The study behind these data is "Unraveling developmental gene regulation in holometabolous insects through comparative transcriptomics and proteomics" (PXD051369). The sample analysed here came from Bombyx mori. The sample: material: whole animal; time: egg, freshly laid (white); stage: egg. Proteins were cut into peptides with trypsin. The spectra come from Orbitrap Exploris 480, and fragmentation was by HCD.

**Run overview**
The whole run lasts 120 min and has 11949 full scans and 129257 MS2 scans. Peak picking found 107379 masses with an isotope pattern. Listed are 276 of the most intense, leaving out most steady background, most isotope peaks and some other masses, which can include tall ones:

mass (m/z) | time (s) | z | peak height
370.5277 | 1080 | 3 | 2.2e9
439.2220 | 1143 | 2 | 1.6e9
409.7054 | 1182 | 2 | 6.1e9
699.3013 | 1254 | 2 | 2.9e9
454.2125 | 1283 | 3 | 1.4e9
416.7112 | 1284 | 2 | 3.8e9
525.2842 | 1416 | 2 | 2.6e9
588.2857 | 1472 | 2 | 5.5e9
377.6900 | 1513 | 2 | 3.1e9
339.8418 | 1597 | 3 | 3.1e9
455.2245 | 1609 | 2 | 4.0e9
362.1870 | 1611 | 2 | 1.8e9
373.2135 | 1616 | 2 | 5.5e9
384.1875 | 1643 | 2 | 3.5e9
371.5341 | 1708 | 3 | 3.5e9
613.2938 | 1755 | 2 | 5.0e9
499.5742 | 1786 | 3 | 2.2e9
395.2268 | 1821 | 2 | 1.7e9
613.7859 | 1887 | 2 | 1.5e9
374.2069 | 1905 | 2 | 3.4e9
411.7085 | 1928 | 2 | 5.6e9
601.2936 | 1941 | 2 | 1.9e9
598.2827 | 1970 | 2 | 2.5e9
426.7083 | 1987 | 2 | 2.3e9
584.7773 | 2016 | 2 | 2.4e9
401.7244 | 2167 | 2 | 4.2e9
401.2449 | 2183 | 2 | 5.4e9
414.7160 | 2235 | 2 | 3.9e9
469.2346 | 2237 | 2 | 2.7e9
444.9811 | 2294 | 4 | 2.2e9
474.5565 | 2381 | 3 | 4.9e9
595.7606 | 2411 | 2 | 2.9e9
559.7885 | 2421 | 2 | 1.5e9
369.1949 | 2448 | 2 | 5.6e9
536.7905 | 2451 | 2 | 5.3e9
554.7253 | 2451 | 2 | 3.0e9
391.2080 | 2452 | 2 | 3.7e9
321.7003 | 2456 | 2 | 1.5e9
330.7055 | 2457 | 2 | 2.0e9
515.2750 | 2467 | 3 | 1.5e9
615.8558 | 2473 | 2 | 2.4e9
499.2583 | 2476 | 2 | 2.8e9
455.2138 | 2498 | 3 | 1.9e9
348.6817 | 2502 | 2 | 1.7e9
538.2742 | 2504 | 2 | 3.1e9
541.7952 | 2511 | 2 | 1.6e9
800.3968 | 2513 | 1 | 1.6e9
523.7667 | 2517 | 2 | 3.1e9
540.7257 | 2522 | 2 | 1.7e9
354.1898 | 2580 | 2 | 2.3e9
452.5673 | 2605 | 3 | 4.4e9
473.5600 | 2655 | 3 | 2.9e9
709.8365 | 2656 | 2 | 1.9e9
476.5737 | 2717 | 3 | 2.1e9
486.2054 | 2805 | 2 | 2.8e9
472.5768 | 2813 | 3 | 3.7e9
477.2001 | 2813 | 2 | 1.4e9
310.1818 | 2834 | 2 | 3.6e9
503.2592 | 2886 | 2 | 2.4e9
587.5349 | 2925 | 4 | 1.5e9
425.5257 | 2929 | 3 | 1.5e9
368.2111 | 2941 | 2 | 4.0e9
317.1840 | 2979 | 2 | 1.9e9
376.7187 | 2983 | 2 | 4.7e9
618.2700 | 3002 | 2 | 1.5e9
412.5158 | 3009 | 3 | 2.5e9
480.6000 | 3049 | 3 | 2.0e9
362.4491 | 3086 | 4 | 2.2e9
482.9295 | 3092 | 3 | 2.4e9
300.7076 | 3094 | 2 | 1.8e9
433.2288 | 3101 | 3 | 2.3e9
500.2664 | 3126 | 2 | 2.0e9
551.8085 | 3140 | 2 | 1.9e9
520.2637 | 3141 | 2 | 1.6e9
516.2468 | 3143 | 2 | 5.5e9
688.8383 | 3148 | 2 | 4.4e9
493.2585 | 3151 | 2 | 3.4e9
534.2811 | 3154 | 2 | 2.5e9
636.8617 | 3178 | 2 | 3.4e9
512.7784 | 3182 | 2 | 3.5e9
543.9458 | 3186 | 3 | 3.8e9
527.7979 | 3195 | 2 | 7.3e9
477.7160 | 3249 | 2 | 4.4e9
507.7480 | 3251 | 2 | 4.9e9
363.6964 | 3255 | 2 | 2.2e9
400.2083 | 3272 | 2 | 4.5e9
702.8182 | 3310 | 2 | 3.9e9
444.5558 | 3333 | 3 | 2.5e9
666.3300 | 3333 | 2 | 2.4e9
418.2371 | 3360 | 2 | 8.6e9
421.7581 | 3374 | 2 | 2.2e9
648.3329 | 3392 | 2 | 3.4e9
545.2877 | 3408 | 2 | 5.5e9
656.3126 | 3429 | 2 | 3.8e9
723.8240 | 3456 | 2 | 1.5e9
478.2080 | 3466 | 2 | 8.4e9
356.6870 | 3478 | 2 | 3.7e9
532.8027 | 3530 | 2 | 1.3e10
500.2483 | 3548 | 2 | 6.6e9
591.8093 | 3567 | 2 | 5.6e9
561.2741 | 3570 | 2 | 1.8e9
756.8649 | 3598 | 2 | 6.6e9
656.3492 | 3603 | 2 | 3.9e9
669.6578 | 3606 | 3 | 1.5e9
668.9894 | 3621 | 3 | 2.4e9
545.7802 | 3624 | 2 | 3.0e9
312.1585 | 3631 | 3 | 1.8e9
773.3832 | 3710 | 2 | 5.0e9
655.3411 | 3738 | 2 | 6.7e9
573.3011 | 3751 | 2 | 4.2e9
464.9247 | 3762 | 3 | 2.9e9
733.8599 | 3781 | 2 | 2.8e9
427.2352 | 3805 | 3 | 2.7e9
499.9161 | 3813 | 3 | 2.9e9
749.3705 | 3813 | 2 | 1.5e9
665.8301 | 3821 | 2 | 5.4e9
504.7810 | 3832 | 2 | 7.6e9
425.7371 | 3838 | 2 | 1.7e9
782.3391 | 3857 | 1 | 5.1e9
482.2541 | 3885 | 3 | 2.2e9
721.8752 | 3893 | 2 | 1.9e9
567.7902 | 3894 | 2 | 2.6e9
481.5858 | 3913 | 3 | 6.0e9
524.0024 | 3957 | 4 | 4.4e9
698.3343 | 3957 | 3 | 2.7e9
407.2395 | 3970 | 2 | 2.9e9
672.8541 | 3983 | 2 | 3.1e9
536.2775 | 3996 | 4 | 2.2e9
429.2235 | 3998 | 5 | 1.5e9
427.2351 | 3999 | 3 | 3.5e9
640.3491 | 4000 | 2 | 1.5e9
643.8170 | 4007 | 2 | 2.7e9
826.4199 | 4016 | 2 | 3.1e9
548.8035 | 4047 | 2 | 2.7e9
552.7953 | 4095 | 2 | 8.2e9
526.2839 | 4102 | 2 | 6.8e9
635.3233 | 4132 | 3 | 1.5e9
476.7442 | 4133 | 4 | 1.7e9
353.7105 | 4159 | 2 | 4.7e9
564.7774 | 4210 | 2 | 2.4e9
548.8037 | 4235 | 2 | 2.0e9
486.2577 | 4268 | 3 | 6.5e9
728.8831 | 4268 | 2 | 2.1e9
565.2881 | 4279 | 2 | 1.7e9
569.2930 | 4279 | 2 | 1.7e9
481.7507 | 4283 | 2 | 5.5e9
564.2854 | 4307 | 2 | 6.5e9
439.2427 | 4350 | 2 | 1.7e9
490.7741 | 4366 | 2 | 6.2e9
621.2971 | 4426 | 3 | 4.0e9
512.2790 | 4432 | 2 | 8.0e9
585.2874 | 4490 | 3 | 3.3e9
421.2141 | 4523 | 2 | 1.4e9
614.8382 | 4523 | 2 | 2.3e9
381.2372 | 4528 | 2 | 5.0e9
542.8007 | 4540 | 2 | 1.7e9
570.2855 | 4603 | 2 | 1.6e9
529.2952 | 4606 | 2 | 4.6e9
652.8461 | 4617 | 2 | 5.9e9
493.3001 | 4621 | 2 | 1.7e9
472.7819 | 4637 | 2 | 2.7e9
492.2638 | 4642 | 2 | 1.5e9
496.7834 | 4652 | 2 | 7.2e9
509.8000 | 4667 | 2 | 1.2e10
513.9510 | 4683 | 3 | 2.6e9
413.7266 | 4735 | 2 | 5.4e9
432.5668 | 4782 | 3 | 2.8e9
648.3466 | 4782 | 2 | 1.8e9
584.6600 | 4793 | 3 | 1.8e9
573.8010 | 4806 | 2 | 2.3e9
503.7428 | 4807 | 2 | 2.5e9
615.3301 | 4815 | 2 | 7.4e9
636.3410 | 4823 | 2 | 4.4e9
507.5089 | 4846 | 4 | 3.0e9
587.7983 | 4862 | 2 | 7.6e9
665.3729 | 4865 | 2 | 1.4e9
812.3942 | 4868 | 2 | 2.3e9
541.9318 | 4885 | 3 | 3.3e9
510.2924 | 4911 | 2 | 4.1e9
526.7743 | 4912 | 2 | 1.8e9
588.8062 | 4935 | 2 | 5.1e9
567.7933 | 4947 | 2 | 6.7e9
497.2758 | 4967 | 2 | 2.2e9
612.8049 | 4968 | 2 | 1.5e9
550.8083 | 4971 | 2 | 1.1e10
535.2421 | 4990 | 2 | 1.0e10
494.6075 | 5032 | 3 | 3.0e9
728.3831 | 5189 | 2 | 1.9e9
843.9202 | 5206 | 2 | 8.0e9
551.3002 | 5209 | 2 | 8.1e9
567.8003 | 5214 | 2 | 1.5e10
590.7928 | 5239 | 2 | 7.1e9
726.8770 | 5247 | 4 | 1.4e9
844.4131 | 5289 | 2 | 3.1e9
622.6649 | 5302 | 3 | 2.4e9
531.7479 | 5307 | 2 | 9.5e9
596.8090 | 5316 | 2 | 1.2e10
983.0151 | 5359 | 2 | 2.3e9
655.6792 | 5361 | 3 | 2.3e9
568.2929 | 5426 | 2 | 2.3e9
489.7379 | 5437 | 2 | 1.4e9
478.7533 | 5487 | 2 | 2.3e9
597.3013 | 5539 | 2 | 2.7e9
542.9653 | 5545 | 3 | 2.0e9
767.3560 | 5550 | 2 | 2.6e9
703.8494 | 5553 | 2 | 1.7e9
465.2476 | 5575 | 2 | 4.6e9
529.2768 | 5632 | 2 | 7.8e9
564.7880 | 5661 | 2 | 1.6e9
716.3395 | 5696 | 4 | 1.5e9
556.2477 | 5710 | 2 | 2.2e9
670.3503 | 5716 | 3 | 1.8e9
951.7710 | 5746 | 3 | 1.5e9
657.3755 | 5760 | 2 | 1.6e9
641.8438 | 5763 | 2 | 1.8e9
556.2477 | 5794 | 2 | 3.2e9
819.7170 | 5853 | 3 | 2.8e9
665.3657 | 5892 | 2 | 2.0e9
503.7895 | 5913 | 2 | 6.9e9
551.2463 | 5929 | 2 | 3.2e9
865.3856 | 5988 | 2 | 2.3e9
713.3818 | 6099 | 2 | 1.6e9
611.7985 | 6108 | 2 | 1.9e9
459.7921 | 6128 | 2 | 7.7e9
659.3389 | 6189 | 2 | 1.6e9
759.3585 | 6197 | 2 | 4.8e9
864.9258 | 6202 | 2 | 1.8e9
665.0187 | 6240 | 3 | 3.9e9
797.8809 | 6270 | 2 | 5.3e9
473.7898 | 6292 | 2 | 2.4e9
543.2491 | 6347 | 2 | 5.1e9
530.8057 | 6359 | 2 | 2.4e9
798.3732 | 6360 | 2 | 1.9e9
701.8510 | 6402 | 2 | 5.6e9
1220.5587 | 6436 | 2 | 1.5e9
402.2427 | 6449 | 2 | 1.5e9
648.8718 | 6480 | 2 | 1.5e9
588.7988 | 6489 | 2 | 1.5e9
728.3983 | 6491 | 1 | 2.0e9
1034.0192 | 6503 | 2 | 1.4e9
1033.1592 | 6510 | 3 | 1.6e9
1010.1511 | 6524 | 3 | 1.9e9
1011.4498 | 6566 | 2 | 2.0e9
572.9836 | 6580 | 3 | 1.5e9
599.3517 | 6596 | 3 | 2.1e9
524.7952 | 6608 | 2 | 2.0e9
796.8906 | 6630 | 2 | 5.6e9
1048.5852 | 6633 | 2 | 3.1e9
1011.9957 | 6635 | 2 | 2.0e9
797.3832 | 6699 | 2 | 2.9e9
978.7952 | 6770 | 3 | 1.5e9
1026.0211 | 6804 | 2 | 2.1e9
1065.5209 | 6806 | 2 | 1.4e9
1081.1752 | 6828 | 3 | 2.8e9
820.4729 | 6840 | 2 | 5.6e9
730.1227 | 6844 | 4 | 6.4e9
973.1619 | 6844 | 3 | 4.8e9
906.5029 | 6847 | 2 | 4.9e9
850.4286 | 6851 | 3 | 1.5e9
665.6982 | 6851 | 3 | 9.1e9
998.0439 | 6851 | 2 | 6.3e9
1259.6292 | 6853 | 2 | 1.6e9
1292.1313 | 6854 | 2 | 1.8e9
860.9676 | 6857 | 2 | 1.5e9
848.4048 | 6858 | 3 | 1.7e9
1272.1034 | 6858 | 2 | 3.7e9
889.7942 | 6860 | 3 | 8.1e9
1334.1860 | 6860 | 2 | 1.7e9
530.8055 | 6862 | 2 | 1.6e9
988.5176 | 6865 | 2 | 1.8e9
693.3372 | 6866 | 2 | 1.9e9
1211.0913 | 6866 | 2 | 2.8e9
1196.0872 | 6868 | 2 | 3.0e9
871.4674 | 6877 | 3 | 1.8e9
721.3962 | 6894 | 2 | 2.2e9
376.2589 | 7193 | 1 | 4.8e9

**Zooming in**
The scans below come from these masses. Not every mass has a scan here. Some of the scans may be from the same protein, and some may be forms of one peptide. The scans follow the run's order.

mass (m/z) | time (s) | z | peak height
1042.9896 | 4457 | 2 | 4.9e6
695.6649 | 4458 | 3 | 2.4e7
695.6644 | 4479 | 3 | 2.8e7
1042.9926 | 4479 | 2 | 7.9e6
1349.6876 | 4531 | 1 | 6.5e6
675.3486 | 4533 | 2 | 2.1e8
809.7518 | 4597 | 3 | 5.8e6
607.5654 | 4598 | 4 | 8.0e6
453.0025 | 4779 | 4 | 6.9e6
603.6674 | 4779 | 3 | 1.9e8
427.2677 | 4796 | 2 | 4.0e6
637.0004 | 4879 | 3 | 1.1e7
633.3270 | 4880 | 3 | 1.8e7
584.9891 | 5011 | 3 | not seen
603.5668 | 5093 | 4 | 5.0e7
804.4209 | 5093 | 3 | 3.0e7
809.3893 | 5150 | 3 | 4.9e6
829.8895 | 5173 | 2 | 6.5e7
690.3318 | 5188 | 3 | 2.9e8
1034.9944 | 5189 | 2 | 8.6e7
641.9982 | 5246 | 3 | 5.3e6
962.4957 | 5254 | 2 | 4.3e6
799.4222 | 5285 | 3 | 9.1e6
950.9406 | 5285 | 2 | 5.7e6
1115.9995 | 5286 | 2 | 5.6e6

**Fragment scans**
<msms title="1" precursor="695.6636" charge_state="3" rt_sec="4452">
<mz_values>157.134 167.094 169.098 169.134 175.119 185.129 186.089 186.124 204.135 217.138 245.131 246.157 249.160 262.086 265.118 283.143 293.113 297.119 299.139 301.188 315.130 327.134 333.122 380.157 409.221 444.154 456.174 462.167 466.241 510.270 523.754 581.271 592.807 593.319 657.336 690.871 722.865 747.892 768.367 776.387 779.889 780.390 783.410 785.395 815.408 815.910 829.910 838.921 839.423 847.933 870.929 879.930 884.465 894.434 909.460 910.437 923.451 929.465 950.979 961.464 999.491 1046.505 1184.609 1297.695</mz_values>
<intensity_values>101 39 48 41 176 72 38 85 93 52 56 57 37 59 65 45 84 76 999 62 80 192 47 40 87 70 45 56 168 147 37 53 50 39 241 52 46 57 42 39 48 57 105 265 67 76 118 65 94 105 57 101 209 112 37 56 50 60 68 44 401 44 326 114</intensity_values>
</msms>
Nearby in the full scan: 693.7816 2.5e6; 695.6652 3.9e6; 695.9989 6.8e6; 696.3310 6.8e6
Best match: YYEANM[Oxidation]IK[Carbamidomethyl]DVQFTYAR
ID confidence: probable
Annotation: 299.14 [a2+], 999.49 [y8+], 1184.61 [y9+], 785.40 [y6+], 657.34 [y5+], 884.47 [y7+], 327.13 [b2+], 175.12 [y1+], 510.27 [y4+], 1297.70 [y10+], 847.93 [y14-CH4SO++], 783.41 [y13-CH4SO++], 879.93 [y14++], 409.22 [y3+], 293.11 [int(YE)], 315.13 [int(EAN)], 297.12 [int(EAN-H2O)], 815.91 [y13++ 13C], 815.41 [y13++], 265.12 [int(TY)], 929.47 [y15-CH4SO++], 262.09 [int(NM[Oxidation])], 870.93 [y14-H2O++], 246.16 [y2+], 747.89 [y12-CH4SO++], 780.39 [y12++ 13C], 462.17 [int(EANM[Oxidation])], 690.87 [y11-CH4SO++], 592.81 [y9++], 779.89 [y12++], 333.12 [int(ANM[Oxidation])], 722.87 [y11++], 456.17 [b3+], 961.46 [y15++], 768.37 [y6-NH3+], 186.09 [int(AN)]

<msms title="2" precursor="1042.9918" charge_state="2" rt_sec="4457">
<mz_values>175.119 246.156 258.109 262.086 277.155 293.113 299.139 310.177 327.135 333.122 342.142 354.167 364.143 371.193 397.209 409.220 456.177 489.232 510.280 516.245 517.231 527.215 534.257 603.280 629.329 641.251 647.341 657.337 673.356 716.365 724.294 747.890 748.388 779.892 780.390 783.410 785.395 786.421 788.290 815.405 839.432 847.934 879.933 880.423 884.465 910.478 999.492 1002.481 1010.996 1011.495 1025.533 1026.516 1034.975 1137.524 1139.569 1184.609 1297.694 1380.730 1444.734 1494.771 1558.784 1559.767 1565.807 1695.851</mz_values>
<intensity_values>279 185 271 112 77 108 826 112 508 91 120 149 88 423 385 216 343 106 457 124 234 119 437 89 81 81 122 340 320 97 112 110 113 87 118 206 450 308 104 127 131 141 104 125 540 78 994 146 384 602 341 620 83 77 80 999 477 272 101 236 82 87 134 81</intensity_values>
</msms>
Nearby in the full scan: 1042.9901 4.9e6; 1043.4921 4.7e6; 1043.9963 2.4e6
The same neutral mass as scan 1, in a different charge state and at about the same time. Recurring here: that scan's y6+, y7+, y8+, y9+, y10+, y12++, y13++ and y14++.
Best match: YYEANM[Oxidation]IK[Carbamidomethyl]DVQFTYAR
ID confidence: probable
Annotation: 1184.61 [y9+], 999.49 [y8+], 299.14 [a2+], 1011.50 [parent-CH4SO++ 13C], 884.47 [y7+], 327.14 [b2+], 1297.69 [y10+], 785.40 [y6+], 1011.00 [parent-CH4SO++], 456.18 [b3+], 657.34 [y5+], 175.12 [y1+], 1380.73 [y11-CH4SO+], 1494.77 [y12-CH4SO+], 409.22 [y3+], 783.41 [y13-CH4SO++], 246.16 [y2+], 847.93 [y14-CH4SO++], 1565.81 [y13-CH4SO+], 815.41 [y13++], 527.22 [b4+], 780.39 [y12++ 13C], 748.39 [y12-CH4SO++ 13C], 262.09 [int(NM[Oxidation])], 724.29 [b6-CH4SO+], 747.89 [y12-CH4SO++], 293.11 [int(YE)], 788.29 [b6+], 879.93 [y14++], 1444.73 [y11+], 333.12 [int(ANM[Oxidation])], 779.89 [y12++], 1558.78 [y12+], 1137.52 [b9-CH4SO+]

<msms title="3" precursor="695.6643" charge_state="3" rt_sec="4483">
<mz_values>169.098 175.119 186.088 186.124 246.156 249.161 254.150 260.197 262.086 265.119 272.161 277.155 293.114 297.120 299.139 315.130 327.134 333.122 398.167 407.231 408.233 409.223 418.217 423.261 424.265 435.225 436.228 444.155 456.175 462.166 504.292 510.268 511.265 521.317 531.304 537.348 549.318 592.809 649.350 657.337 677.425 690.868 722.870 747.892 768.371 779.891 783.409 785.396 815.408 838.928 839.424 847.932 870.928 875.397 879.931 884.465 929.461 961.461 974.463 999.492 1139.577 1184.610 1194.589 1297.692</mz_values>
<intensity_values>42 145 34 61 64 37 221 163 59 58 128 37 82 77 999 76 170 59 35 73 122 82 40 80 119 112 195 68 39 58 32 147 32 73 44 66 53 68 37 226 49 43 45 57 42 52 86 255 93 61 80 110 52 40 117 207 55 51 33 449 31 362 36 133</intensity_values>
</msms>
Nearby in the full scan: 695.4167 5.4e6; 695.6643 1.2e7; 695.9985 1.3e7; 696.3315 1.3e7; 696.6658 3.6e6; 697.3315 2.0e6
The same neutral mass as scan 2, in a different charge state and at about the same time. Shared peaks include that scan's y6+, y7+, y8+, y9+, y10+, y12++, y13++ and y14++.
Best match: YYEANM[Oxidation]IK[Carbamidomethyl]DVQFTYAR
ID confidence: probable
Annotation: 299.14 [a2+], 999.49 [y8+], 1184.61 [y9+], 785.40 [y6+], 657.34 [y5+], 884.47 [y7+], 327.13 [b2+], 510.27 [y4+], 175.12 [y1+], 1297.69 [y10+], 879.93 [y14++], 847.93 [y14-CH4SO++], 815.41 [y13++], 783.41 [y13-CH4SO++], 293.11 [int(YE)], 409.22 [y3+], 297.12 [int(EAN-H2O)], 315.13 [int(EAN)], 592.81 [y9++], 246.16 [y2+], 262.09 [int(NM[Oxidation])], 333.12 [int(ANM[Oxidation])], 265.12 [int(TY)], 462.17 [int(EANM[Oxidation])], 747.89 [y12-CH4SO++], 929.46 [y15-CH4SO++], 779.89 [y12++], 870.93 [y14-H2O++], 961.46 [y15++], 722.87 [y11++], 690.87 [y11-CH4SO++], 768.37 [y6-NH3+], 456.18 [b3+], 649.35 [y10++], 186.09 [int(AN)]

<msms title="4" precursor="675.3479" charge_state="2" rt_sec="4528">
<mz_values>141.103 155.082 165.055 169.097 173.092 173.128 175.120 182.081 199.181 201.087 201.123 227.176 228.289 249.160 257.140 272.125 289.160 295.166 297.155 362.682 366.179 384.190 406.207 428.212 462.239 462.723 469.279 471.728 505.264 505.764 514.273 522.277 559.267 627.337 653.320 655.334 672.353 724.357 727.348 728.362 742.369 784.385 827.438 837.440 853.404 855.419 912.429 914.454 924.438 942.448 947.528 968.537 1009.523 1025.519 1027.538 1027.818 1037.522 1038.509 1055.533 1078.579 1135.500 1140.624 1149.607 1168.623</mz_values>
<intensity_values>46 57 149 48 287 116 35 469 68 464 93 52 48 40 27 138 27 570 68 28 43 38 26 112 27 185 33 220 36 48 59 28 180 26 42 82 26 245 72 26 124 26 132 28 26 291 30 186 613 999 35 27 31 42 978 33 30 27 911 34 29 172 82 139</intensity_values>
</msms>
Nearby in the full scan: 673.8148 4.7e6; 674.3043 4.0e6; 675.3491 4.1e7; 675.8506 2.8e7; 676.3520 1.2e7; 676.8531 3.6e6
Best match: AEAMRPAQSILY
ID confidence: confident
Annotation: 942.45 [b9+], 1027.54 [a10+], 1055.53 [b10+], 924.44 [b9-H2O+], 295.17 [y2+], 182.08 [y1+], 201.09 [b2+], 855.42 [b8+], 173.09 [a2+], 471.73 [b9++], 914.45 [a9+], 462.72 [b9-H2O++], 559.27 [b5+], 1140.62 [a11+], 1168.62 [b11+], 272.13 [b3+], 173.13 [int(SI-CO)], 428.21 [b8++], 201.12 [int(SI)], 1149.61 [y10+], 297.16 [int(PAQ)], 199.18 [int(IL-CO)], 227.18 [int(IL)], 169.10 [int(PA)], 141.10 [int(PA-CO)], 384.19 [int(PAQS)], 947.53 [y8+], 1078.58 [y9+], 1037.52 [b10-H2O+], 1038.51 [b10-NH3+]

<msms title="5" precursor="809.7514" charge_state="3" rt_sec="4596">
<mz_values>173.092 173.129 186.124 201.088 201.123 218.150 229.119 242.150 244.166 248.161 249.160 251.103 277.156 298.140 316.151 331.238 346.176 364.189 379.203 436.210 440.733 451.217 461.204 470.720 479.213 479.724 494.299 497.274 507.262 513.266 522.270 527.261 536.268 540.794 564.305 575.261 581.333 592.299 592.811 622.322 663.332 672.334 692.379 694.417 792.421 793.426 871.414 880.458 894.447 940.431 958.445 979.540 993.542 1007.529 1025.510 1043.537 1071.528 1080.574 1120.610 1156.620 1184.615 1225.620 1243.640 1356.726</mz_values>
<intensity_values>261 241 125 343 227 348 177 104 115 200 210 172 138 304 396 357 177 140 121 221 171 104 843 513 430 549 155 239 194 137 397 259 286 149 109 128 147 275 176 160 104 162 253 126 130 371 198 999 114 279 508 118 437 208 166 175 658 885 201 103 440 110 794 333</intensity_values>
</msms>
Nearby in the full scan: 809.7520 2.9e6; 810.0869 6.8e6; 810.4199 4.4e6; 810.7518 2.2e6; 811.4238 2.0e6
Best match: AEAM[Oxidation]RPAQSILYSLSTK[Carbamidomethyl]QMTK
ID confidence: probable
Annotation: 880.46 [y7+], 1080.57 [y9+], 1243.64 [y10+], 1071.53 [b10+], 479.72 [b9++], 470.72 [b9-H2O++], 958.45 [b9+], 1184.62 [b11+], 993.54 [y8+], 793.43 [y6+], 201.09 [b2+], 1356.73 [y11+], 536.27 [b10++], 940.43 [b9-H2O+], 173.09 [a2+], 527.26 [b10-H2O++], 692.38 [y5+], 173.13 [int(SI-CO)], 497.27 [y8++], 201.12 [int(SI)], 436.21 [b8++], 249.16 [int(LY-CO)], 1007.53 [b10-CH4SO+], 1120.61 [b11-CH4SO+], 248.16 [y2+], 871.41 [b8+], 507.26 [y4+], 346.18 [int(LYS-H2O)], 592.81 [b11++], 1043.54 [a10+], 251.10 [int(YS)], 440.73 [y7++], 622.32 [y10++], 540.79 [y9++], 364.19 [int(LYS)], 277.16 [int(LY)], 575.26 [b5+], 379.20 [y3+], 894.45 [b9-CH4SO+], 1225.62 [y10-H2O+], 451.22 [int(YSLS)], 1156.62 [a11+]

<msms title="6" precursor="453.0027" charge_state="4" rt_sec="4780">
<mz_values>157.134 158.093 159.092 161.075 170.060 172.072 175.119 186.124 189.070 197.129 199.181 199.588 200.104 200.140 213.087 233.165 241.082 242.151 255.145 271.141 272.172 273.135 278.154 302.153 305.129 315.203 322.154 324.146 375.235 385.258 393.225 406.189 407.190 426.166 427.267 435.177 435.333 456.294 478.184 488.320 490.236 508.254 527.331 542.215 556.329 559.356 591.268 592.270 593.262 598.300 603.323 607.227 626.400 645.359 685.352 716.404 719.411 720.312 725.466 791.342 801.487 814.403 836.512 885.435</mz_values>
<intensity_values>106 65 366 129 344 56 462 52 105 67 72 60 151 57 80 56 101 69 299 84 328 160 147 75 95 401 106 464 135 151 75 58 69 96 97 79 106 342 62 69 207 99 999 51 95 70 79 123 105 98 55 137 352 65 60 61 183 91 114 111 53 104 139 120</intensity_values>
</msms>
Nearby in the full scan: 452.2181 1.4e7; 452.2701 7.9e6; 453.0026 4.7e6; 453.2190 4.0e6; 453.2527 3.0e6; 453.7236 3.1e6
Best match: K[Carbamidomethyl]IQEEEAAQVVAALPR
ID confidence: possible
Other contenders: [Carbamidomethyl]-KIQEEEAAQVVAALPR (unlikely)
Localization is not certain.
Annotation under the best match: 527.33 [y5+], 175.12 [y1+], 626.40 [y6+], 456.29 [y4+], 272.17 [y2+], 255.15 [y2-NH3+], 385.26 [y3+], 885.44 [b7+], 725.47 [y7+], 814.40 [b6+], 427.27 [b3+], 271.14 [int(AAQ)], 242.15 [int(VAA)], 158.09 [y1-NH3+], 685.35 [b5+]

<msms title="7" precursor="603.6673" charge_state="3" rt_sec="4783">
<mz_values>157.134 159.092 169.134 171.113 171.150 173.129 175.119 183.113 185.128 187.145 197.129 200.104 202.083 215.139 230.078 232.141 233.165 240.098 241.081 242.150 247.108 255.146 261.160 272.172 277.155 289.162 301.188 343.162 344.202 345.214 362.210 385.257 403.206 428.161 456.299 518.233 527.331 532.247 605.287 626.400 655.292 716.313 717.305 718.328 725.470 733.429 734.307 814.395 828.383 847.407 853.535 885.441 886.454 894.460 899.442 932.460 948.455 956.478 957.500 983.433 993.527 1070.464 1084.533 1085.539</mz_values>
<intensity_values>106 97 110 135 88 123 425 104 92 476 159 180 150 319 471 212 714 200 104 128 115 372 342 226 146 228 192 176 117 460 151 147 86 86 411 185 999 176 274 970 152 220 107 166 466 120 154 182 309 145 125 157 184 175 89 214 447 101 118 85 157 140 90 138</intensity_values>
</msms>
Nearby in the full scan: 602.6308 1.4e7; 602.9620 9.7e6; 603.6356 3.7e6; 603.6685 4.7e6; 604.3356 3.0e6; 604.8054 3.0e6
Best match: K[Carbamidomethyl]IQEEEAAQVVAALPR
ID confidence: possible
Other contenders: [Carbamidomethyl]-KIQEEEAAQVVAALPR (unlikely)
Localization is not certain.
Annotation under the best match: 527.33 [y5+], 626.40 [y6+], 725.47 [y7+], 175.12 [y1+], 456.30 [y4+], 255.15 [y2-NH3+], 272.17 [y2+], 814.40 [b6+], 885.44 [b7+], 385.26 [y3+], 242.15 [int(VAA)], 853.54 [y8+], 956.48 [b8+], 1084.53 [b9+]

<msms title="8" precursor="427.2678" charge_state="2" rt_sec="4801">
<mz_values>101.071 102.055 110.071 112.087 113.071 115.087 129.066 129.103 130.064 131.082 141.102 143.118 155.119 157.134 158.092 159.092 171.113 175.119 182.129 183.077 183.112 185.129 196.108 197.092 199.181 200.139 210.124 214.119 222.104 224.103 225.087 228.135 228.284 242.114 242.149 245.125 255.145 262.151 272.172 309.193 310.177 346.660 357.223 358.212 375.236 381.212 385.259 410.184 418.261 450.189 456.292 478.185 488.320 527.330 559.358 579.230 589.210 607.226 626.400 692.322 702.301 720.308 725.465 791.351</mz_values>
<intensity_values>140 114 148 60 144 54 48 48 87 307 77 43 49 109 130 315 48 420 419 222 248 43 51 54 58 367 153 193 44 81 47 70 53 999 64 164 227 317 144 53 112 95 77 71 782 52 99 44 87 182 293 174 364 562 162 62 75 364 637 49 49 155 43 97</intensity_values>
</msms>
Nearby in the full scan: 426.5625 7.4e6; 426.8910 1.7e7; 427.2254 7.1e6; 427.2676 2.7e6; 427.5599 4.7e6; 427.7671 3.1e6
Best match: QVVAALPR
ID confidence: confident
Annotation: 626.40 [y6+], 527.33 [y5+], 175.12 [y1+], 200.14 [a2+], 456.29 [y4+], 255.15 [y2-NH3+], 210.12 [b2-H2O+], 272.17 [y2+], 101.07 [a1+], 158.09 [y1-NH3+], 310.18 [b3-NH3+], 385.26 [y3+], 418.26 [parent-H2O++], 228.14 [b2+], 242.15 [int(VAA)], 112.09 [imm(R-NH3)], 309.19 [b3-H2O+], 381.21 [b4-NH3+], 725.47 [y7+]

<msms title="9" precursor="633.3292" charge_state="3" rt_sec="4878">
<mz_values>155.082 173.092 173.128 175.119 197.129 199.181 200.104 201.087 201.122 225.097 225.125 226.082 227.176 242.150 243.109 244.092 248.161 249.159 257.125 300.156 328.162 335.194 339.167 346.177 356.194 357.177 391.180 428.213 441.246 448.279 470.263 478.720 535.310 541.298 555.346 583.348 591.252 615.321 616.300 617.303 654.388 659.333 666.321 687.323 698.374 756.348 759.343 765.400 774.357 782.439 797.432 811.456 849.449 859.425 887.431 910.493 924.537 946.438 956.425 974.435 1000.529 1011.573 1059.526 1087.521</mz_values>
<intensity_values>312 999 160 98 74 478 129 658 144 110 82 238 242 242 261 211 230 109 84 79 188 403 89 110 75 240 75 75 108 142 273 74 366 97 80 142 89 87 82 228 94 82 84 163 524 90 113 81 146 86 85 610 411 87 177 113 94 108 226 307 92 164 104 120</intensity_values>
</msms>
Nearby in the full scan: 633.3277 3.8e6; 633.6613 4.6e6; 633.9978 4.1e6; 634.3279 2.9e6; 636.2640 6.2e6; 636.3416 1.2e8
Best match: AEAM[Dioxidation]RPAQSILYSLSTK
ID confidence: probable
Annotation: 173.09 [a2+], 201.09 [b2+], 811.46 [y7+], 698.37 [y6+], 199.18 [int(IL-CO)], 849.45 [y15++], 335.19 [y3+], 535.31 [y5+], 974.44 [b9+], 227.18 [int(IL)], 248.16 [y2+], 956.43 [b9-H2O+], 1011.57 [y9+], 173.13 [int(SI-CO)], 201.12 [int(SI)], 448.28 [y4+], 200.10 [int(AQ)], 1087.52 [b10+], 759.34 [b7+], 946.44 [a9+], 1059.53 [a10+], 924.54 [y8+], 591.25 [b5+], 478.72 [b9-H2O++]

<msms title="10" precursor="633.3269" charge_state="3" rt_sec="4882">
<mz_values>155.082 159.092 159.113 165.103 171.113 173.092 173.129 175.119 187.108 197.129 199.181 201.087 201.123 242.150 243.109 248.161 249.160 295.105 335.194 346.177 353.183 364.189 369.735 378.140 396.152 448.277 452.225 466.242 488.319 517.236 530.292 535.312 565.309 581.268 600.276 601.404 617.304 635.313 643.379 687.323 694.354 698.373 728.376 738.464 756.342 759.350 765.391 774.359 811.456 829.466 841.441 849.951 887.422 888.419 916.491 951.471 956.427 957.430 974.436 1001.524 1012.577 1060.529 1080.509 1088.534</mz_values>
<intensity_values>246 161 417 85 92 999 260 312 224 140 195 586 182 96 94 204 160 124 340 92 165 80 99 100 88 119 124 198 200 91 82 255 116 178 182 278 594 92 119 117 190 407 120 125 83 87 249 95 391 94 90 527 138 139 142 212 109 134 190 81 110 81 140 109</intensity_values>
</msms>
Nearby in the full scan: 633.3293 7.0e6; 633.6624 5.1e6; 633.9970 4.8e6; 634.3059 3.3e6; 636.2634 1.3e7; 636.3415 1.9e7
The same precursor as scan 9 and at about the same time. Shared peaks include that scan's b7+, b9+, y2+, y3+, y4+, y5+, y6+ and y7+.
Best match: AEAM[Dioxidation]RPAQSILYSLSTK
ID confidence: probable
Annotation: 173.09 [a2+], 201.09 [b2+], 698.37 [y6+], 811.46 [y7+], 335.19 [y3+], 535.31 [y5+], 248.16 [y2+], 974.44 [b9+], 448.28 [y4+], 956.43 [b9-H2O+], 346.18 [int(LYS-H2O)], 759.35 [b7+], 364.19 [int(LYS)]

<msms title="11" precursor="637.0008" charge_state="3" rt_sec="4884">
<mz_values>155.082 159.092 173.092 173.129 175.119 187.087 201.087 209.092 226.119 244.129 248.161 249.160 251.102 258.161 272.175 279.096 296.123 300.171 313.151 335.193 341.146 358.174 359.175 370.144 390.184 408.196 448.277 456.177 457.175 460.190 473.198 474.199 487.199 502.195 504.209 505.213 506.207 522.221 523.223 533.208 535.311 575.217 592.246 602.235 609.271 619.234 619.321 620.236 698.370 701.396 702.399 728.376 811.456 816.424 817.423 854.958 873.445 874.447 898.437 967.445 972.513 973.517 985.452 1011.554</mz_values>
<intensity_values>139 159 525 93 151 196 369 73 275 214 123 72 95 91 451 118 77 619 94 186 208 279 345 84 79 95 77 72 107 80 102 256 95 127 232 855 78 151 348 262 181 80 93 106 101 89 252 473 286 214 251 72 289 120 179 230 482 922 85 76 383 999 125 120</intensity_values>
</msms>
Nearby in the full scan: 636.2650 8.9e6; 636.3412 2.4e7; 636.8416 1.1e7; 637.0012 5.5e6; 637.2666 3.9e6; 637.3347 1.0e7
Best match: unidentified

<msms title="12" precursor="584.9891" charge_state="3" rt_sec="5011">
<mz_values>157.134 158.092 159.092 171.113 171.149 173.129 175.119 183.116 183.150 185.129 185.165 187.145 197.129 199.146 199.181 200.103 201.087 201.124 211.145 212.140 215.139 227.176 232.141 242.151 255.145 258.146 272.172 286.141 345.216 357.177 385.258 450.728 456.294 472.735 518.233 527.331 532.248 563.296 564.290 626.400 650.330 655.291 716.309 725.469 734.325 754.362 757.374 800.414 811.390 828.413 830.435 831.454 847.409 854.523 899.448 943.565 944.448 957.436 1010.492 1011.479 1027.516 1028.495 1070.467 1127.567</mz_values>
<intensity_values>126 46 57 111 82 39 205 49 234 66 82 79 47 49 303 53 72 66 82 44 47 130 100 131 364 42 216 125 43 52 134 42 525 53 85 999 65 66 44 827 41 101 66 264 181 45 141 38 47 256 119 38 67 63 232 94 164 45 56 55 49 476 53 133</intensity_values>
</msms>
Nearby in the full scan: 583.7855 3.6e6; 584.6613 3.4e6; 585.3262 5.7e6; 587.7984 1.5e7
Against scan 8, the neutral mass is about 899.42 Da heavier. The peaks in common include that scan's y1+, y2+, y3+, y4+, y5+, y6+ and y7+. Moved by the same mass: that scan's b2+ to 1127.57 (b10+ here).
Best match: KIQEEEAAQ[Deamidated]VVAALPR
ID confidence: confident
Annotation: 527.33 [y5+], 626.40 [y6+], 456.29 [y4+], 1028.50 [b9+], 255.15 [y2-NH3+], 725.47 [y7+], 828.41 [b7+], 183.15 [int(LP-CO)], 899.45 [b8+], 272.17 [y2+], 175.12 [y1+], 757.37 [b6+], 385.26 [y3+], 1127.57 [b10+], 242.15 [int(IQ)], 157.13 [int(AL-CO)], 171.11 [int(VA)], 211.15 [int(LP)], 171.15 [int(VV-CO)], 201.09 [int(EA)], 185.13 [int(AL)], 199.15 [int(VV)], 811.39 [b7-NH3+], 158.09 [y1-NH3+], 564.29 [b10++], 800.41 [a7+]

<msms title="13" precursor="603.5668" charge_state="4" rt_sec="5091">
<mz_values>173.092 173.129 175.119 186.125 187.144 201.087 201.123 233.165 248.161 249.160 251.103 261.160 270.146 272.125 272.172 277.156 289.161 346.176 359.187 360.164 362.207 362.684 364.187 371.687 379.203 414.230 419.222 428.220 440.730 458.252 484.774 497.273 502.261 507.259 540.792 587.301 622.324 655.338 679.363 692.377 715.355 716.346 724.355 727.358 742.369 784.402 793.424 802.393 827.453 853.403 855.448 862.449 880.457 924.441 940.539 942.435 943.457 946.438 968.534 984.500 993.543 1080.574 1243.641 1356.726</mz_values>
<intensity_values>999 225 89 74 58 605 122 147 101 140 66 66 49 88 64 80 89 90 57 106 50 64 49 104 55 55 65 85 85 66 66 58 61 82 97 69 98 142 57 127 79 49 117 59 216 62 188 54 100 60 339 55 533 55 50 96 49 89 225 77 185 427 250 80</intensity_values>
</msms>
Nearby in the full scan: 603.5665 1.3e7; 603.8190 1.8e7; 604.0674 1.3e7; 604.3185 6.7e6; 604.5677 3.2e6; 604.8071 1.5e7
Relative to scan 5, the neutral mass is about 15.99 Da lighter. The peaks in common include scan 5's y7++, y8+, y8++, y9+, y9++, y10+, y10++ and y11+.
Best match: AEAMRPAQSILYSLSTK[Carbamidomethyl]QMTK
ID confidence: probable
Annotation: 173.09 [a2+], 201.09 [b2+], 880.46 [y7+], 1080.57 [y9+], 1243.64 [y10+], 173.13 [int(SI-CO)], 793.42 [y6+], 993.54 [y8+], 249.16 [int(LY-CO)], 692.38 [y5+], 201.12 [int(SI)], 248.16 [y2+], 622.32 [y10++], 540.79 [y9++], 272.13 [b3+], 440.73 [y7++], 507.26 [y4+], 277.16 [int(LY)], 1356.73 [y11+], 251.10 [int(YS)], 502.26 [int(STK[Carbamidomethyl]Q)], 727.36 [b7+], 497.27 [y8++], 359.19 [int(AMR)], 379.20 [y3+], 924.44 [b9-H2O+], 862.45 [y7-H2O+], 364.19 [b7++]

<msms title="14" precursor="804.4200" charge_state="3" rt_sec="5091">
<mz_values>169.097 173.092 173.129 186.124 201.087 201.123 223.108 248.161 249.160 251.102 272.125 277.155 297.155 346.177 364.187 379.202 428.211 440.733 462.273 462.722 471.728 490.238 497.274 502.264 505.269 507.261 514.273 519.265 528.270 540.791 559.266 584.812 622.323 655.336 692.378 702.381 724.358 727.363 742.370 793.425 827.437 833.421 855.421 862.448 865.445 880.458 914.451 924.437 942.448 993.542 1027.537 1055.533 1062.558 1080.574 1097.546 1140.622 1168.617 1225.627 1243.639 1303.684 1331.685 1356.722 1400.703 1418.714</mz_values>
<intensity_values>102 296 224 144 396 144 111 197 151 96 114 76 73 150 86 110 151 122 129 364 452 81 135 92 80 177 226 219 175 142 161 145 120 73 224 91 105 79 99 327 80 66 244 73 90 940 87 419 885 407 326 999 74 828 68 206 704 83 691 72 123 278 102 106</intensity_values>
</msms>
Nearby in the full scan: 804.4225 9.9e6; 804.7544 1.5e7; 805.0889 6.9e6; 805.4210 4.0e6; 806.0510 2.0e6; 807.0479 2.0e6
Same neutral mass as scan 13, at another charge and at about the same time. The peaks in common include scan 13's y7++, y8+, y8++, y9+, y9++, y10+, y10++ and y11+.
Best match: AEAMRPAQSILYSLSTK[Carbamidomethyl]QMTK
ID confidence: probable
Annotation: 1055.53 [b10+], 880.46 [y7+], 942.45 [b9+], 1080.57 [y9+], 1168.62 [b11+], 1243.64 [y10+], 471.73 [b9++], 924.44 [b9-H2O+], 993.54 [y8+], 201.09 [b2+], 462.72 [b9-H2O++], 793.43 [y6+], 1027.54 [a10+], 173.09 [a2+], 1356.72 [y11+], 855.42 [b8+], 692.38 [y5+], 173.13 [int(SI-CO)], 519.27 [b10-H2O++], 1140.62 [a11+], 248.16 [y2+], 507.26 [y4+], 528.27 [b10++], 559.27 [b5+], 249.16 [int(LY-CO)], 428.21 [b8++], 346.18 [int(LYS-H2O)], 584.81 [b11++], 201.12 [int(SI)], 540.79 [y9++], 497.27 [y8++], 1331.69 [b12+], 440.73 [y7++], 622.32 [y10++], 272.13 [b3+], 223.11 [int(YS-CO)], 379.20 [y3+], 1418.71 [b13+], 169.10 [int(PA)], 1400.70 [b13-H2O+], 251.10 [int(YS)], 502.26 [int(STK[Carbamidomethyl]Q)], 914.45 [a9+], 364.19 [int(LYS)], 1225.63 [y10-H2O+], 490.24 [y4-NH3+], 727.36 [b7+], 277.16 [int(LY)], 1062.56 [y9-H2O+], 297.16 [int(PAQ)], 862.45 [y7-H2O+], 1303.68 [a12+]

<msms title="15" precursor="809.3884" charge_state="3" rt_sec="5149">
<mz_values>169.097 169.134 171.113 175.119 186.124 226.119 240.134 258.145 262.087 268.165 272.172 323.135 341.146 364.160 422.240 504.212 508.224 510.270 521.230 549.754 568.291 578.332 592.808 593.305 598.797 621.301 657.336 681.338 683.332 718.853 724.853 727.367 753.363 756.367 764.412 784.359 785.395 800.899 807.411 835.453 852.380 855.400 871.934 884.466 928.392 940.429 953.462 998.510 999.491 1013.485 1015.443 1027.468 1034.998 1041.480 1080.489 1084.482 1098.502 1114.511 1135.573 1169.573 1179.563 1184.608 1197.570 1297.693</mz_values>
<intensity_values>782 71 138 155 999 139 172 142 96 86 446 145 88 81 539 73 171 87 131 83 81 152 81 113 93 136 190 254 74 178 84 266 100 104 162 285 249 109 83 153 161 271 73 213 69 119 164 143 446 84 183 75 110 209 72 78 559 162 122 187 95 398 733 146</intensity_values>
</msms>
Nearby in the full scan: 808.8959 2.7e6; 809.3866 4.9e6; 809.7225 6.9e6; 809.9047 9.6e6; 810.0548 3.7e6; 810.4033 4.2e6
Relative to scan 3, this peptide measures about 341.17 Da heavier. Shared peaks include that scan's y4+, y5+, y6+, y7+, y8+, y9+, y9++ and y10+.
Best match: DNKYYEANMIK[Carbamidomethyl]DVQFTYAR
ID confidence: probable
Annotation: 999.49 [y8+], 1184.61 [y9+], 785.40 [y6+], 884.47 [y7+], 657.34 [y5+], 953.46 [y15++], 175.12 [y1+], 1297.69 [y10+], 593.31 [y9++ 13C], 1035.00 [y16++], 341.15 [b3-NH3+], 510.27 [y4+], 807.41 [y13++], 592.81 [y9++], 871.93 [y14++], 504.21 [b4-NH3+]

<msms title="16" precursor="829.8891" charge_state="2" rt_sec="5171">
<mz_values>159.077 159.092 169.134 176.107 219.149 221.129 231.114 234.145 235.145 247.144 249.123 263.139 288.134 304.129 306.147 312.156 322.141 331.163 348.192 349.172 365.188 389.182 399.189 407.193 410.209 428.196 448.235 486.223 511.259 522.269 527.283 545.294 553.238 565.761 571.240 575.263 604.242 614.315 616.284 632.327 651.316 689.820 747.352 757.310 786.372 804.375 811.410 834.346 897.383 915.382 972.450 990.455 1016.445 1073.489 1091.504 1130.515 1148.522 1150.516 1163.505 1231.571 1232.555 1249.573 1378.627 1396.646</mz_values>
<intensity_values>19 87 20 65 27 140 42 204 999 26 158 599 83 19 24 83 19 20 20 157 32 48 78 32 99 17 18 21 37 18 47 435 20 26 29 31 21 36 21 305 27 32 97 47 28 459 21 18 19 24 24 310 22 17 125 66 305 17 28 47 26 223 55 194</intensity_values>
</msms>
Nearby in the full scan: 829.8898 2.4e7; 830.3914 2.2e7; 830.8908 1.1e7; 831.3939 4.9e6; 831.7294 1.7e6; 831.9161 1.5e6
Best match: YVFTGTWGDSPVDSK
ID confidence: confident
Annotation: 235.15 [a2+], 263.14 [b2+], 804.38 [y8+], 545.29 [y5+], 990.46 [y9+], 632.33 [y6+], 1148.52 [y11+], 1249.57 [y12+], 234.15 [y2+], 1396.65 [y13+], 249.12 [int(FT)], 349.17 [y3+], 221.13 [int(FT-CO)], 1091.50 [y10+], 410.21 [b3+], 747.35 [y7+], 159.09 [imm(W)], 312.16 [int(PVD)], 288.13 [int(TW)], 399.19 [int(DSPV)], 1130.52 [y11-H2O+], 1378.63 [y13-H2O+], 527.28 [y5-H2O+], 1231.57 [y12-H2O+], 231.11 [int(FT-H2O)], 511.26 [b4+], 614.32 [y6-H2O+], 689.82 [y13-H2O++], 407.19 [int(FTGT)], 786.37 [y8-H2O+], 651.32 [b6-H2O+], 219.15 [int(VF-CO)], 1232.56 [y12-NH3+], 565.76 [y11-H2O++], 247.14 [int(VF)], 306.15 [int(FTG)], 972.45 [y9-H2O+], 616.28 [y12-H2O++], 331.16 [y3-H2O+], 348.19 [int(VFT)], 159.08 [int(TG)], 1073.49 [y10-H2O+]

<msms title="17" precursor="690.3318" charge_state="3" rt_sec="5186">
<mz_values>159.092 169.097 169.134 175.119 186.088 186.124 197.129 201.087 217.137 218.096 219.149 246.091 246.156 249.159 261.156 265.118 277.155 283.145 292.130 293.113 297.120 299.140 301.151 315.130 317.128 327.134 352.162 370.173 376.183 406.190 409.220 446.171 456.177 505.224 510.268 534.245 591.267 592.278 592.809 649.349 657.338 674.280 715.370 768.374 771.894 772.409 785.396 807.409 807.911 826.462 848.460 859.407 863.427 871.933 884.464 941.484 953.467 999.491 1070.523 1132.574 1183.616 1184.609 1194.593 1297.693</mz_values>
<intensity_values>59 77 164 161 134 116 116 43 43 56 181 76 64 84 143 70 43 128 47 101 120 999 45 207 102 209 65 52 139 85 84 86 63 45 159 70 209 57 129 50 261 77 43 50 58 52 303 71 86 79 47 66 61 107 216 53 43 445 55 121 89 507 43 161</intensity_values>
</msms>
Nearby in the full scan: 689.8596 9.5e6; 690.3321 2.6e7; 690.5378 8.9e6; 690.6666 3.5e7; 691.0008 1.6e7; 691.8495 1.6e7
Relative to scan 1, this peptide measures about 16.00 Da lighter. Recurring here: that scan's y4+, y5+, y6+, y7+, y8+, y9+, y9++ and y10+. Shifted by that mass, divided by the ion's charge: that scan's y12++ to 771.89, y13++ to 807.41, y14++ to 871.93, y15++ to 953.47.
Best match: YYEANMIK[Carbamidomethyl]DVQFTYAR
ID confidence: probable
Annotation: 299.14 [a2+], 1184.61 [y9+], 999.49 [y8+], 785.40 [y6+], 657.34 [y5+], 884.46 [y7+], 327.13 [b2+], 315.13 [int(EAN)], 175.12 [y1+], 1297.69 [y10+], 510.27 [y4+], 186.09 [int(AN)], 592.81 [y9++], 297.12 [int(EAN-H2O)], 871.93 [y14++], 317.13 [int(ANM)], 293.11 [int(YE)], 807.91 [y13++ 13C], 446.17 [int(EANM)], 409.22 [y3+], 246.09 [int(NM)], 807.41 [y13++], 265.12 [int(TY)], 246.16 [y2+], 456.18 [b3+], 771.89 [y12++], 218.10 [int(NM-CO)], 768.37 [y6-NH3+], 649.35 [y10++], 301.15 [int(K[Carbamidomethyl]D)], 953.47 [y15++], 201.09 [int(EA)]

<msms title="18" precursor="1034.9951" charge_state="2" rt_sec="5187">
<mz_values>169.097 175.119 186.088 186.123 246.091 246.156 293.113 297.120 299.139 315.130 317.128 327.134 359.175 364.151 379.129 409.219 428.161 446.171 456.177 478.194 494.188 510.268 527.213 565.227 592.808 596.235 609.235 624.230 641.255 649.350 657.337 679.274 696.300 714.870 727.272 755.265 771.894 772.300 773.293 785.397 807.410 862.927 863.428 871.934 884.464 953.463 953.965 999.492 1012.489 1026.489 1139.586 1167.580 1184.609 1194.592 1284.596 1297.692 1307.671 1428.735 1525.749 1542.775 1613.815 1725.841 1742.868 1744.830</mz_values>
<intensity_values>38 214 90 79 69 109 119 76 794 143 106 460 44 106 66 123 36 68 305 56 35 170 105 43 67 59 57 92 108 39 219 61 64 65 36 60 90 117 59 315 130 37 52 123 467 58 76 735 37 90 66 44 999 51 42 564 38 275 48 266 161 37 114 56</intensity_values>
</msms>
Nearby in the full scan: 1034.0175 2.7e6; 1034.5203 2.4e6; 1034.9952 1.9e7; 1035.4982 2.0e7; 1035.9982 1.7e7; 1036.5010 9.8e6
Same neutral mass as scan 17, at another charge and at about the same time. Recurring here: scan 17's y9+, y9++, y10+, y10++, y12++, y13++, y14++ and y15++.
Best match: YYEANMIK[Carbamidomethyl]DVQFTYAR
ID confidence: probable
Annotation: 1184.61 [y9+], 299.14 [a2+], 999.49 [y8+], 1297.69 [y10+], 884.46 [y7+], 327.13 [b2+], 785.40 [y6+], 456.18 [b3+], 1428.74 [y11+], 1542.78 [y12+], 657.34 [y5+], 175.12 [y1+], 510.27 [y4+], 1613.82 [y13+], 315.13 [int(EAN)], 807.41 [y13++], 409.22 [y3+], 871.93 [y14++], 293.11 [int(YE)], 772.30 [b6+], 1742.87 [y14+], 246.16 [y2+], 641.26 [b5+], 317.13 [int(ANM)], 364.15 [int(YEA)], 527.21 [b4+], 624.23 [b5-NH3+], 186.09 [int(AN)], 771.89 [y12++], 1026.49 [parent-NH3++], 953.97 [y15++ 13C], 297.12 [int(EAN-H2O)], 246.09 [int(NM)], 446.17 [int(EANM)], 592.81 [y9++], 714.87 [y11++], 755.27 [b6-NH3+], 953.46 [y15++], 478.19 [int(YEAN)], 863.43 [y14-H2O++ 13C], 1525.75 [y12-NH3+], 359.18 [int(NMI)], 1167.58 [y9-NH3+], 1284.60 [b10+], 649.35 [y10++], 862.93 [y14-H2O++], 1725.84 [y14-NH3+]

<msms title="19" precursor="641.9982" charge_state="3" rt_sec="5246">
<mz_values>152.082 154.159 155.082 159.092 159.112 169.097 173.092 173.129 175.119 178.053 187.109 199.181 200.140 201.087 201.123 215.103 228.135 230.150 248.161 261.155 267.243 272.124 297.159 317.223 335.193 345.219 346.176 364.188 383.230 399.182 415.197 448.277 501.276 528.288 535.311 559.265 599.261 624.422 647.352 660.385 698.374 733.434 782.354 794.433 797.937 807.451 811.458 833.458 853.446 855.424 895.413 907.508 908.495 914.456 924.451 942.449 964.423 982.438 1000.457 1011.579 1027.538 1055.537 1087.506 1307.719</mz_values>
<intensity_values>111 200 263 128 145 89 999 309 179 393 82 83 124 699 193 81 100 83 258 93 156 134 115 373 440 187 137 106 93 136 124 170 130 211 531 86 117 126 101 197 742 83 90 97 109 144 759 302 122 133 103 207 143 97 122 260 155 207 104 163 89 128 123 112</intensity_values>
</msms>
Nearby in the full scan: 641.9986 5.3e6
Best match: no peptide assigned

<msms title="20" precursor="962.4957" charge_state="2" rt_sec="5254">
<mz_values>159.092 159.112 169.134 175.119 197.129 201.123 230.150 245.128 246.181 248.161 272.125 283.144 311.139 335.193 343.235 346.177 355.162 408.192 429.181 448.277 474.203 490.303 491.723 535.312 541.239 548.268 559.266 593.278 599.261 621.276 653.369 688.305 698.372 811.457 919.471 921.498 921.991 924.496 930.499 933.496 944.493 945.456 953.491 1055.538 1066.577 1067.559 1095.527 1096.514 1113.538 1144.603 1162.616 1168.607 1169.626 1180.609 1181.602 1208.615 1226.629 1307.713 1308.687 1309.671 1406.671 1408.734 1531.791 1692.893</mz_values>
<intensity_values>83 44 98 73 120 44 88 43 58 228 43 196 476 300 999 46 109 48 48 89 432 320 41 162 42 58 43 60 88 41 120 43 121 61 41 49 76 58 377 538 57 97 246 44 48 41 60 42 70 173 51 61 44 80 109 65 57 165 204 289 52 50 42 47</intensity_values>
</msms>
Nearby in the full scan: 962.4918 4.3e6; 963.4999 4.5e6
Best match: [Acetyl]-AEAM[Oxidation]RPAQSILYSLSTK
ID confidence: possible
Annotation: 930.50 [parent-CH4SO++], 335.19 [y3+], 953.49 [parent-H2O++], 248.16 [y2+], 1307.71 [y12+], 535.31 [y5+], 698.37 [y6+], 448.28 [y4+], 599.26 [b5-H2O+], 230.15 [y2-H2O+], 1113.54 [b10+], 1208.62 [b11-H2O+], 811.46 [y7+], 1095.53 [b10-H2O+], 548.27 [b10-H2O++], 1226.63 [b11+], 1162.62 [b11-CH4SO+], 1096.51 [b10-NH3+], 491.72 [b9-H2O++]

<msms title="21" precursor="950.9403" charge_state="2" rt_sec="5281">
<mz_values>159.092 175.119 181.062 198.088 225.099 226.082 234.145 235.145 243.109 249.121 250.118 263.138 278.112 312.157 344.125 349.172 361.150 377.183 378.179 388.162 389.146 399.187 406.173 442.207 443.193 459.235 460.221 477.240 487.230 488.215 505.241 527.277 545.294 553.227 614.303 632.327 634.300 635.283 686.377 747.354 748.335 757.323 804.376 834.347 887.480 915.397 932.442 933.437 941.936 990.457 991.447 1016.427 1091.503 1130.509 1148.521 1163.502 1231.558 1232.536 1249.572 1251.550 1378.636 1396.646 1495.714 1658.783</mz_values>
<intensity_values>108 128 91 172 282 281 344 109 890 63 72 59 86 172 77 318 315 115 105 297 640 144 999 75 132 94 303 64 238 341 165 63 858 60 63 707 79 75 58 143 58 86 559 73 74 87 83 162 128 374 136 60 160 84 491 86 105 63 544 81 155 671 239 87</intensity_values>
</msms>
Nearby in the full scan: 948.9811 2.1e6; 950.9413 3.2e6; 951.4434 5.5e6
Compared with scan 16, the neutral mass is about 242.10 Da heavier. The peaks in common include scan 16's y6+, y7+, y8+, y9+, y10+, y11+, y12+ and y13+. Moved by the same mass: scan 16's b2+ to 505.24 (b4+ here).
Best match: QNYVFTGTWGDSPVDSK
ID confidence: confident
Annotation: 406.17 [b3+], 243.11 [b2+], 545.29 [y5+], 632.33 [y6+], 1396.65 [y13+], 389.15 [b3-NH3+], 804.38 [y8+], 1249.57 [y12+], 1148.52 [y11+], 990.46 [y9+], 234.15 [y2+], 488.22 [b4-NH3+], 349.17 [y3+], 388.16 [b3-H2O+], 225.10 [b2-H2O+], 226.08 [b2-NH3+], 1495.71 [y14+], 487.23 [b4-H2O+], 312.16 [int(PVD)], 505.24 [b4+], 1091.50 [y10+], 1378.64 [y13-H2O+], 399.19 [int(DSPV)], 747.35 [y7+], 941.94 [parent-H2O++], 377.18 [int(NYV)], 235.15 [int(YV-CO)], 159.09 [imm(W)], 378.18 [a3+], 1231.56 [y12-H2O+], 1658.78 [y15+], 278.11 [int(NY)], 1130.51 [y11-H2O+], 1251.55 [b11-H2O+], 634.30 [b5-H2O+], 635.28 [b5-NH3+], 250.12 [int(NY-CO)], 1232.54 [y12-NH3+], 263.14 [int(YV)]

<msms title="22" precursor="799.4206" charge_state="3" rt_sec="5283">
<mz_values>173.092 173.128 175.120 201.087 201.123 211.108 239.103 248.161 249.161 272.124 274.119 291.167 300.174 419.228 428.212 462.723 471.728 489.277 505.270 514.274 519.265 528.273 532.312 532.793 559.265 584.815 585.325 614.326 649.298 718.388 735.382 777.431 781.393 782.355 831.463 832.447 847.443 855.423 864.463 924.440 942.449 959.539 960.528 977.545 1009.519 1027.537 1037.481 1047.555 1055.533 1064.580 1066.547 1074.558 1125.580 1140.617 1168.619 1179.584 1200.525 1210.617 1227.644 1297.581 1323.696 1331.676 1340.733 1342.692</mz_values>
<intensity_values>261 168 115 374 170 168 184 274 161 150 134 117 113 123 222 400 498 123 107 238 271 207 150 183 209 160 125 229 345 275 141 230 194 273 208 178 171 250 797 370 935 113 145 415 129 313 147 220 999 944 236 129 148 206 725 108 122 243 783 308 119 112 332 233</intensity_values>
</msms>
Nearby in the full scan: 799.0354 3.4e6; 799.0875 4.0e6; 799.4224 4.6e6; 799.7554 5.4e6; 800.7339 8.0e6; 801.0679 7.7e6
Against scan 13, the neutral mass is about 15.00 Da lighter. The peaks in common include scan 13's b2+, b3+ and y2+.
Best match: AEAMRPAQSILYSLSTK[Acetyl]QMTK
ID confidence: likely
Other contenders: AEAMRPAQSILYSLSTKQMTK[Acetyl] (unlikely)
Localization is not certain.
Annotation under the best match: 1055.53 [b10+], 942.45 [b9+], 1168.62 [b11+], 471.73 [b9++], 462.72 [b9-H2O++], 201.09 [b2+], 924.44 [b9-H2O+], 1027.54 [a10+], 248.16 [y2+], 519.27 [b10-H2O++], 173.09 [a2+], 855.42 [b8+], 1210.62 [y10-H2O+], 428.21 [b8++], 1047.56 [y9-H2O+], 559.27 [b5+], 528.27 [b10++], 1140.62 [a11+], 847.44 [y7-H2O+], 201.12 [int(SI)], 173.13 [int(SI-CO)], 584.82 [b11++], 272.12 [b3+], 1125.58 [b20++], 960.53 [y8-H2O+], 1009.52 [b18++], 1323.70 [y11-H2O+], 1331.68 [b12+]

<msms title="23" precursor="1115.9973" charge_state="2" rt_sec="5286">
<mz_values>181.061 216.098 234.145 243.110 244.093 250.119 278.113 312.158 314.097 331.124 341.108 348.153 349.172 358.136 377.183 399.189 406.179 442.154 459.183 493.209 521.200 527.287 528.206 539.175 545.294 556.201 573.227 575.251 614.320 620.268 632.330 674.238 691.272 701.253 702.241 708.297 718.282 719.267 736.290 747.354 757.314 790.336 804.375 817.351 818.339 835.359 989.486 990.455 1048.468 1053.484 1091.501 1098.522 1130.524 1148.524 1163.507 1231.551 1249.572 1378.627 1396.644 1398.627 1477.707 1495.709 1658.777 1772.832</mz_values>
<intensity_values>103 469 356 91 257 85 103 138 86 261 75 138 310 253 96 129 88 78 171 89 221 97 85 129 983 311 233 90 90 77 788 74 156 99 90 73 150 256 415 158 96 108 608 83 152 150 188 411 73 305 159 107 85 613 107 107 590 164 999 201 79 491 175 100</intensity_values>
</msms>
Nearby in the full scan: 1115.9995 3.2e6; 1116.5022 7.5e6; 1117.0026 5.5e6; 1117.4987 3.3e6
Against scan 21, the neutral mass is about 330.11 Da heavier. The two peak together, so the shorter may have broken off the longer in the ion source. Shared peaks include scan 21's y8+, y9+, y10+, y11+, y12+, y13+, y14+ and y15+. Shifted by that mass: that scan's b2+ to 573.23 (b5+ here), b3+ to 736.29 (b6+ here), b4+ to 835.36 (b7+ here).
Best match: SQDQNYVFTGTWGDSPVDSK
ID confidence: confident
Annotation: 1396.64 [y13+], 545.29 [y5+], 632.33 [y6+], 1148.52 [y11+], 804.38 [y8+], 1249.57 [y12+], 1495.71 [y14+], 216.10 [b2+], 736.29 [b6+], 990.46 [y9+], 234.15 [y2+], 556.20 [b5-NH3+], 349.17 [y3+], 331.12 [b3+], 244.09 [int(QD)], 719.27 [b6-NH3+], 358.14 [int(DQN)], 573.23 [b5+], 521.20 [int(DQNY)], 1658.78 [y15+], 459.18 [b4+], 1378.63 [y13-H2O+], 1091.50 [y10+], 747.35 [y7+], 818.34 [b7-NH3+], 718.28 [b6-H2O+], 835.36 [b7+], 312.16 [int(PVD)], 399.19 [int(DSPV)], 1231.55 [y12-H2O+], 278.11 [int(NY)], 527.29 [y5-H2O+], 377.18 [int(NYV)], 243.11 [int(QN)], 614.32 [y6-H2O+], 314.10 [b3-NH3+], 250.12 [int(NY-CO)], 1130.52 [y11-H2O+], 817.35 [b7-H2O+], 1477.71 [y14-H2O+], 442.15 [b4-NH3+], 708.30 [a6+]

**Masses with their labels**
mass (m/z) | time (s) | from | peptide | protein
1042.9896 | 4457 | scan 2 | YYEANM[Oxidation]IK[Carbamidomethyl]DVQFTYAR | a variant or close relative of VG
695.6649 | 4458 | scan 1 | YYEANM[Oxidation]IK[Carbamidomethyl]DVQFTYAR | a variant or close relative of VG
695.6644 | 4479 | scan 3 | YYEANM[Oxidation]IK[Carbamidomethyl]DVQFTYAR | a variant or close relative of VG
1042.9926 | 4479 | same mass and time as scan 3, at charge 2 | YYEANM[Oxidation]IK[Carbamidomethyl]DVQFTYAR | a variant or close relative of VG
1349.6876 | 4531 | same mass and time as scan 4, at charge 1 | AEAMRPAQSILY | a variant or close relative of VG
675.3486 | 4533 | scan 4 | AEAMRPAQSILY | a variant or close relative of VG
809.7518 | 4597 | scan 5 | AEAM[Oxidation]RPAQSILYSLSTK[Carbamidomethyl]QMTK | a variant or close relative of VG
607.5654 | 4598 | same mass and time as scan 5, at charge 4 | AEAM[Oxidation]RPAQSILYSLSTK[Carbamidomethyl]QMTK | a variant or close relative of VG
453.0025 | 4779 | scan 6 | K[Carbamidomethyl]IQEEEAAQVVAALPR (site uncertain) | a variant or close relative of VG
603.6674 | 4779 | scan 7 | K[Carbamidomethyl]IQEEEAAQVVAALPR (uncertain) | a variant or close relative of VG, if the peptide is right
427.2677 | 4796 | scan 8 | QVVAALPR | a variant or close relative of VG
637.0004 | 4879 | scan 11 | unknown | -
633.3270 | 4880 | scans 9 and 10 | AEAM[Dioxidation]RPAQSILYSLSTK | a variant or close relative of VG
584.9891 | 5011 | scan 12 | KIQEEEAAQ[Deamidated]VVAALPR | a variant or close relative of VG
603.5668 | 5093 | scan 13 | AEAMRPAQSILYSLSTK[Carbamidomethyl]QMTK | a variant or close relative of VG
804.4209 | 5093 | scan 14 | AEAMRPAQSILYSLSTK[Carbamidomethyl]QMTK | a variant or close relative of VG
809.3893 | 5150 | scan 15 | DNKYYEANMIK[Carbamidomethyl]DVQFTYAR | a variant or close relative of VG
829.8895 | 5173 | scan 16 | YVFTGTWGDSPVDSK | a variant or close relative of VG
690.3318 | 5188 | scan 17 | YYEANMIK[Carbamidomethyl]DVQFTYAR | a variant or close relative of VG
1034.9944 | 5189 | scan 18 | YYEANMIK[Carbamidomethyl]DVQFTYAR | a variant or close relative of VG
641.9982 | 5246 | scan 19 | unknown | -
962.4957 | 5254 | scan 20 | [Acetyl]-AEAM[Oxidation]RPAQSILYSLSTK (only a guess) | a variant or close relative of VG, if the peptide is right
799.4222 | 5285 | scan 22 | AEAMRPAQSILYSLSTK[Acetyl]QMTK (site uncertain) | a variant or close relative of VG
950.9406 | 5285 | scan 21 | QNYVFTGTWGDSPVDSK | a variant or close relative of VG
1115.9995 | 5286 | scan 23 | SQDQNYVFTGTWGDSPVDSK | a variant or close relative of VG

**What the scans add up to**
- Scans 1, 2, 3, 4, 5, 6, 8, 9, 10, 12, 13, 14, 15, 16, 17, 18, 21, 22 and 23: 10 peptides of Vitellogenin (VG, Q27309) or of its close relatives. Scans 7 and 20 may belong here too.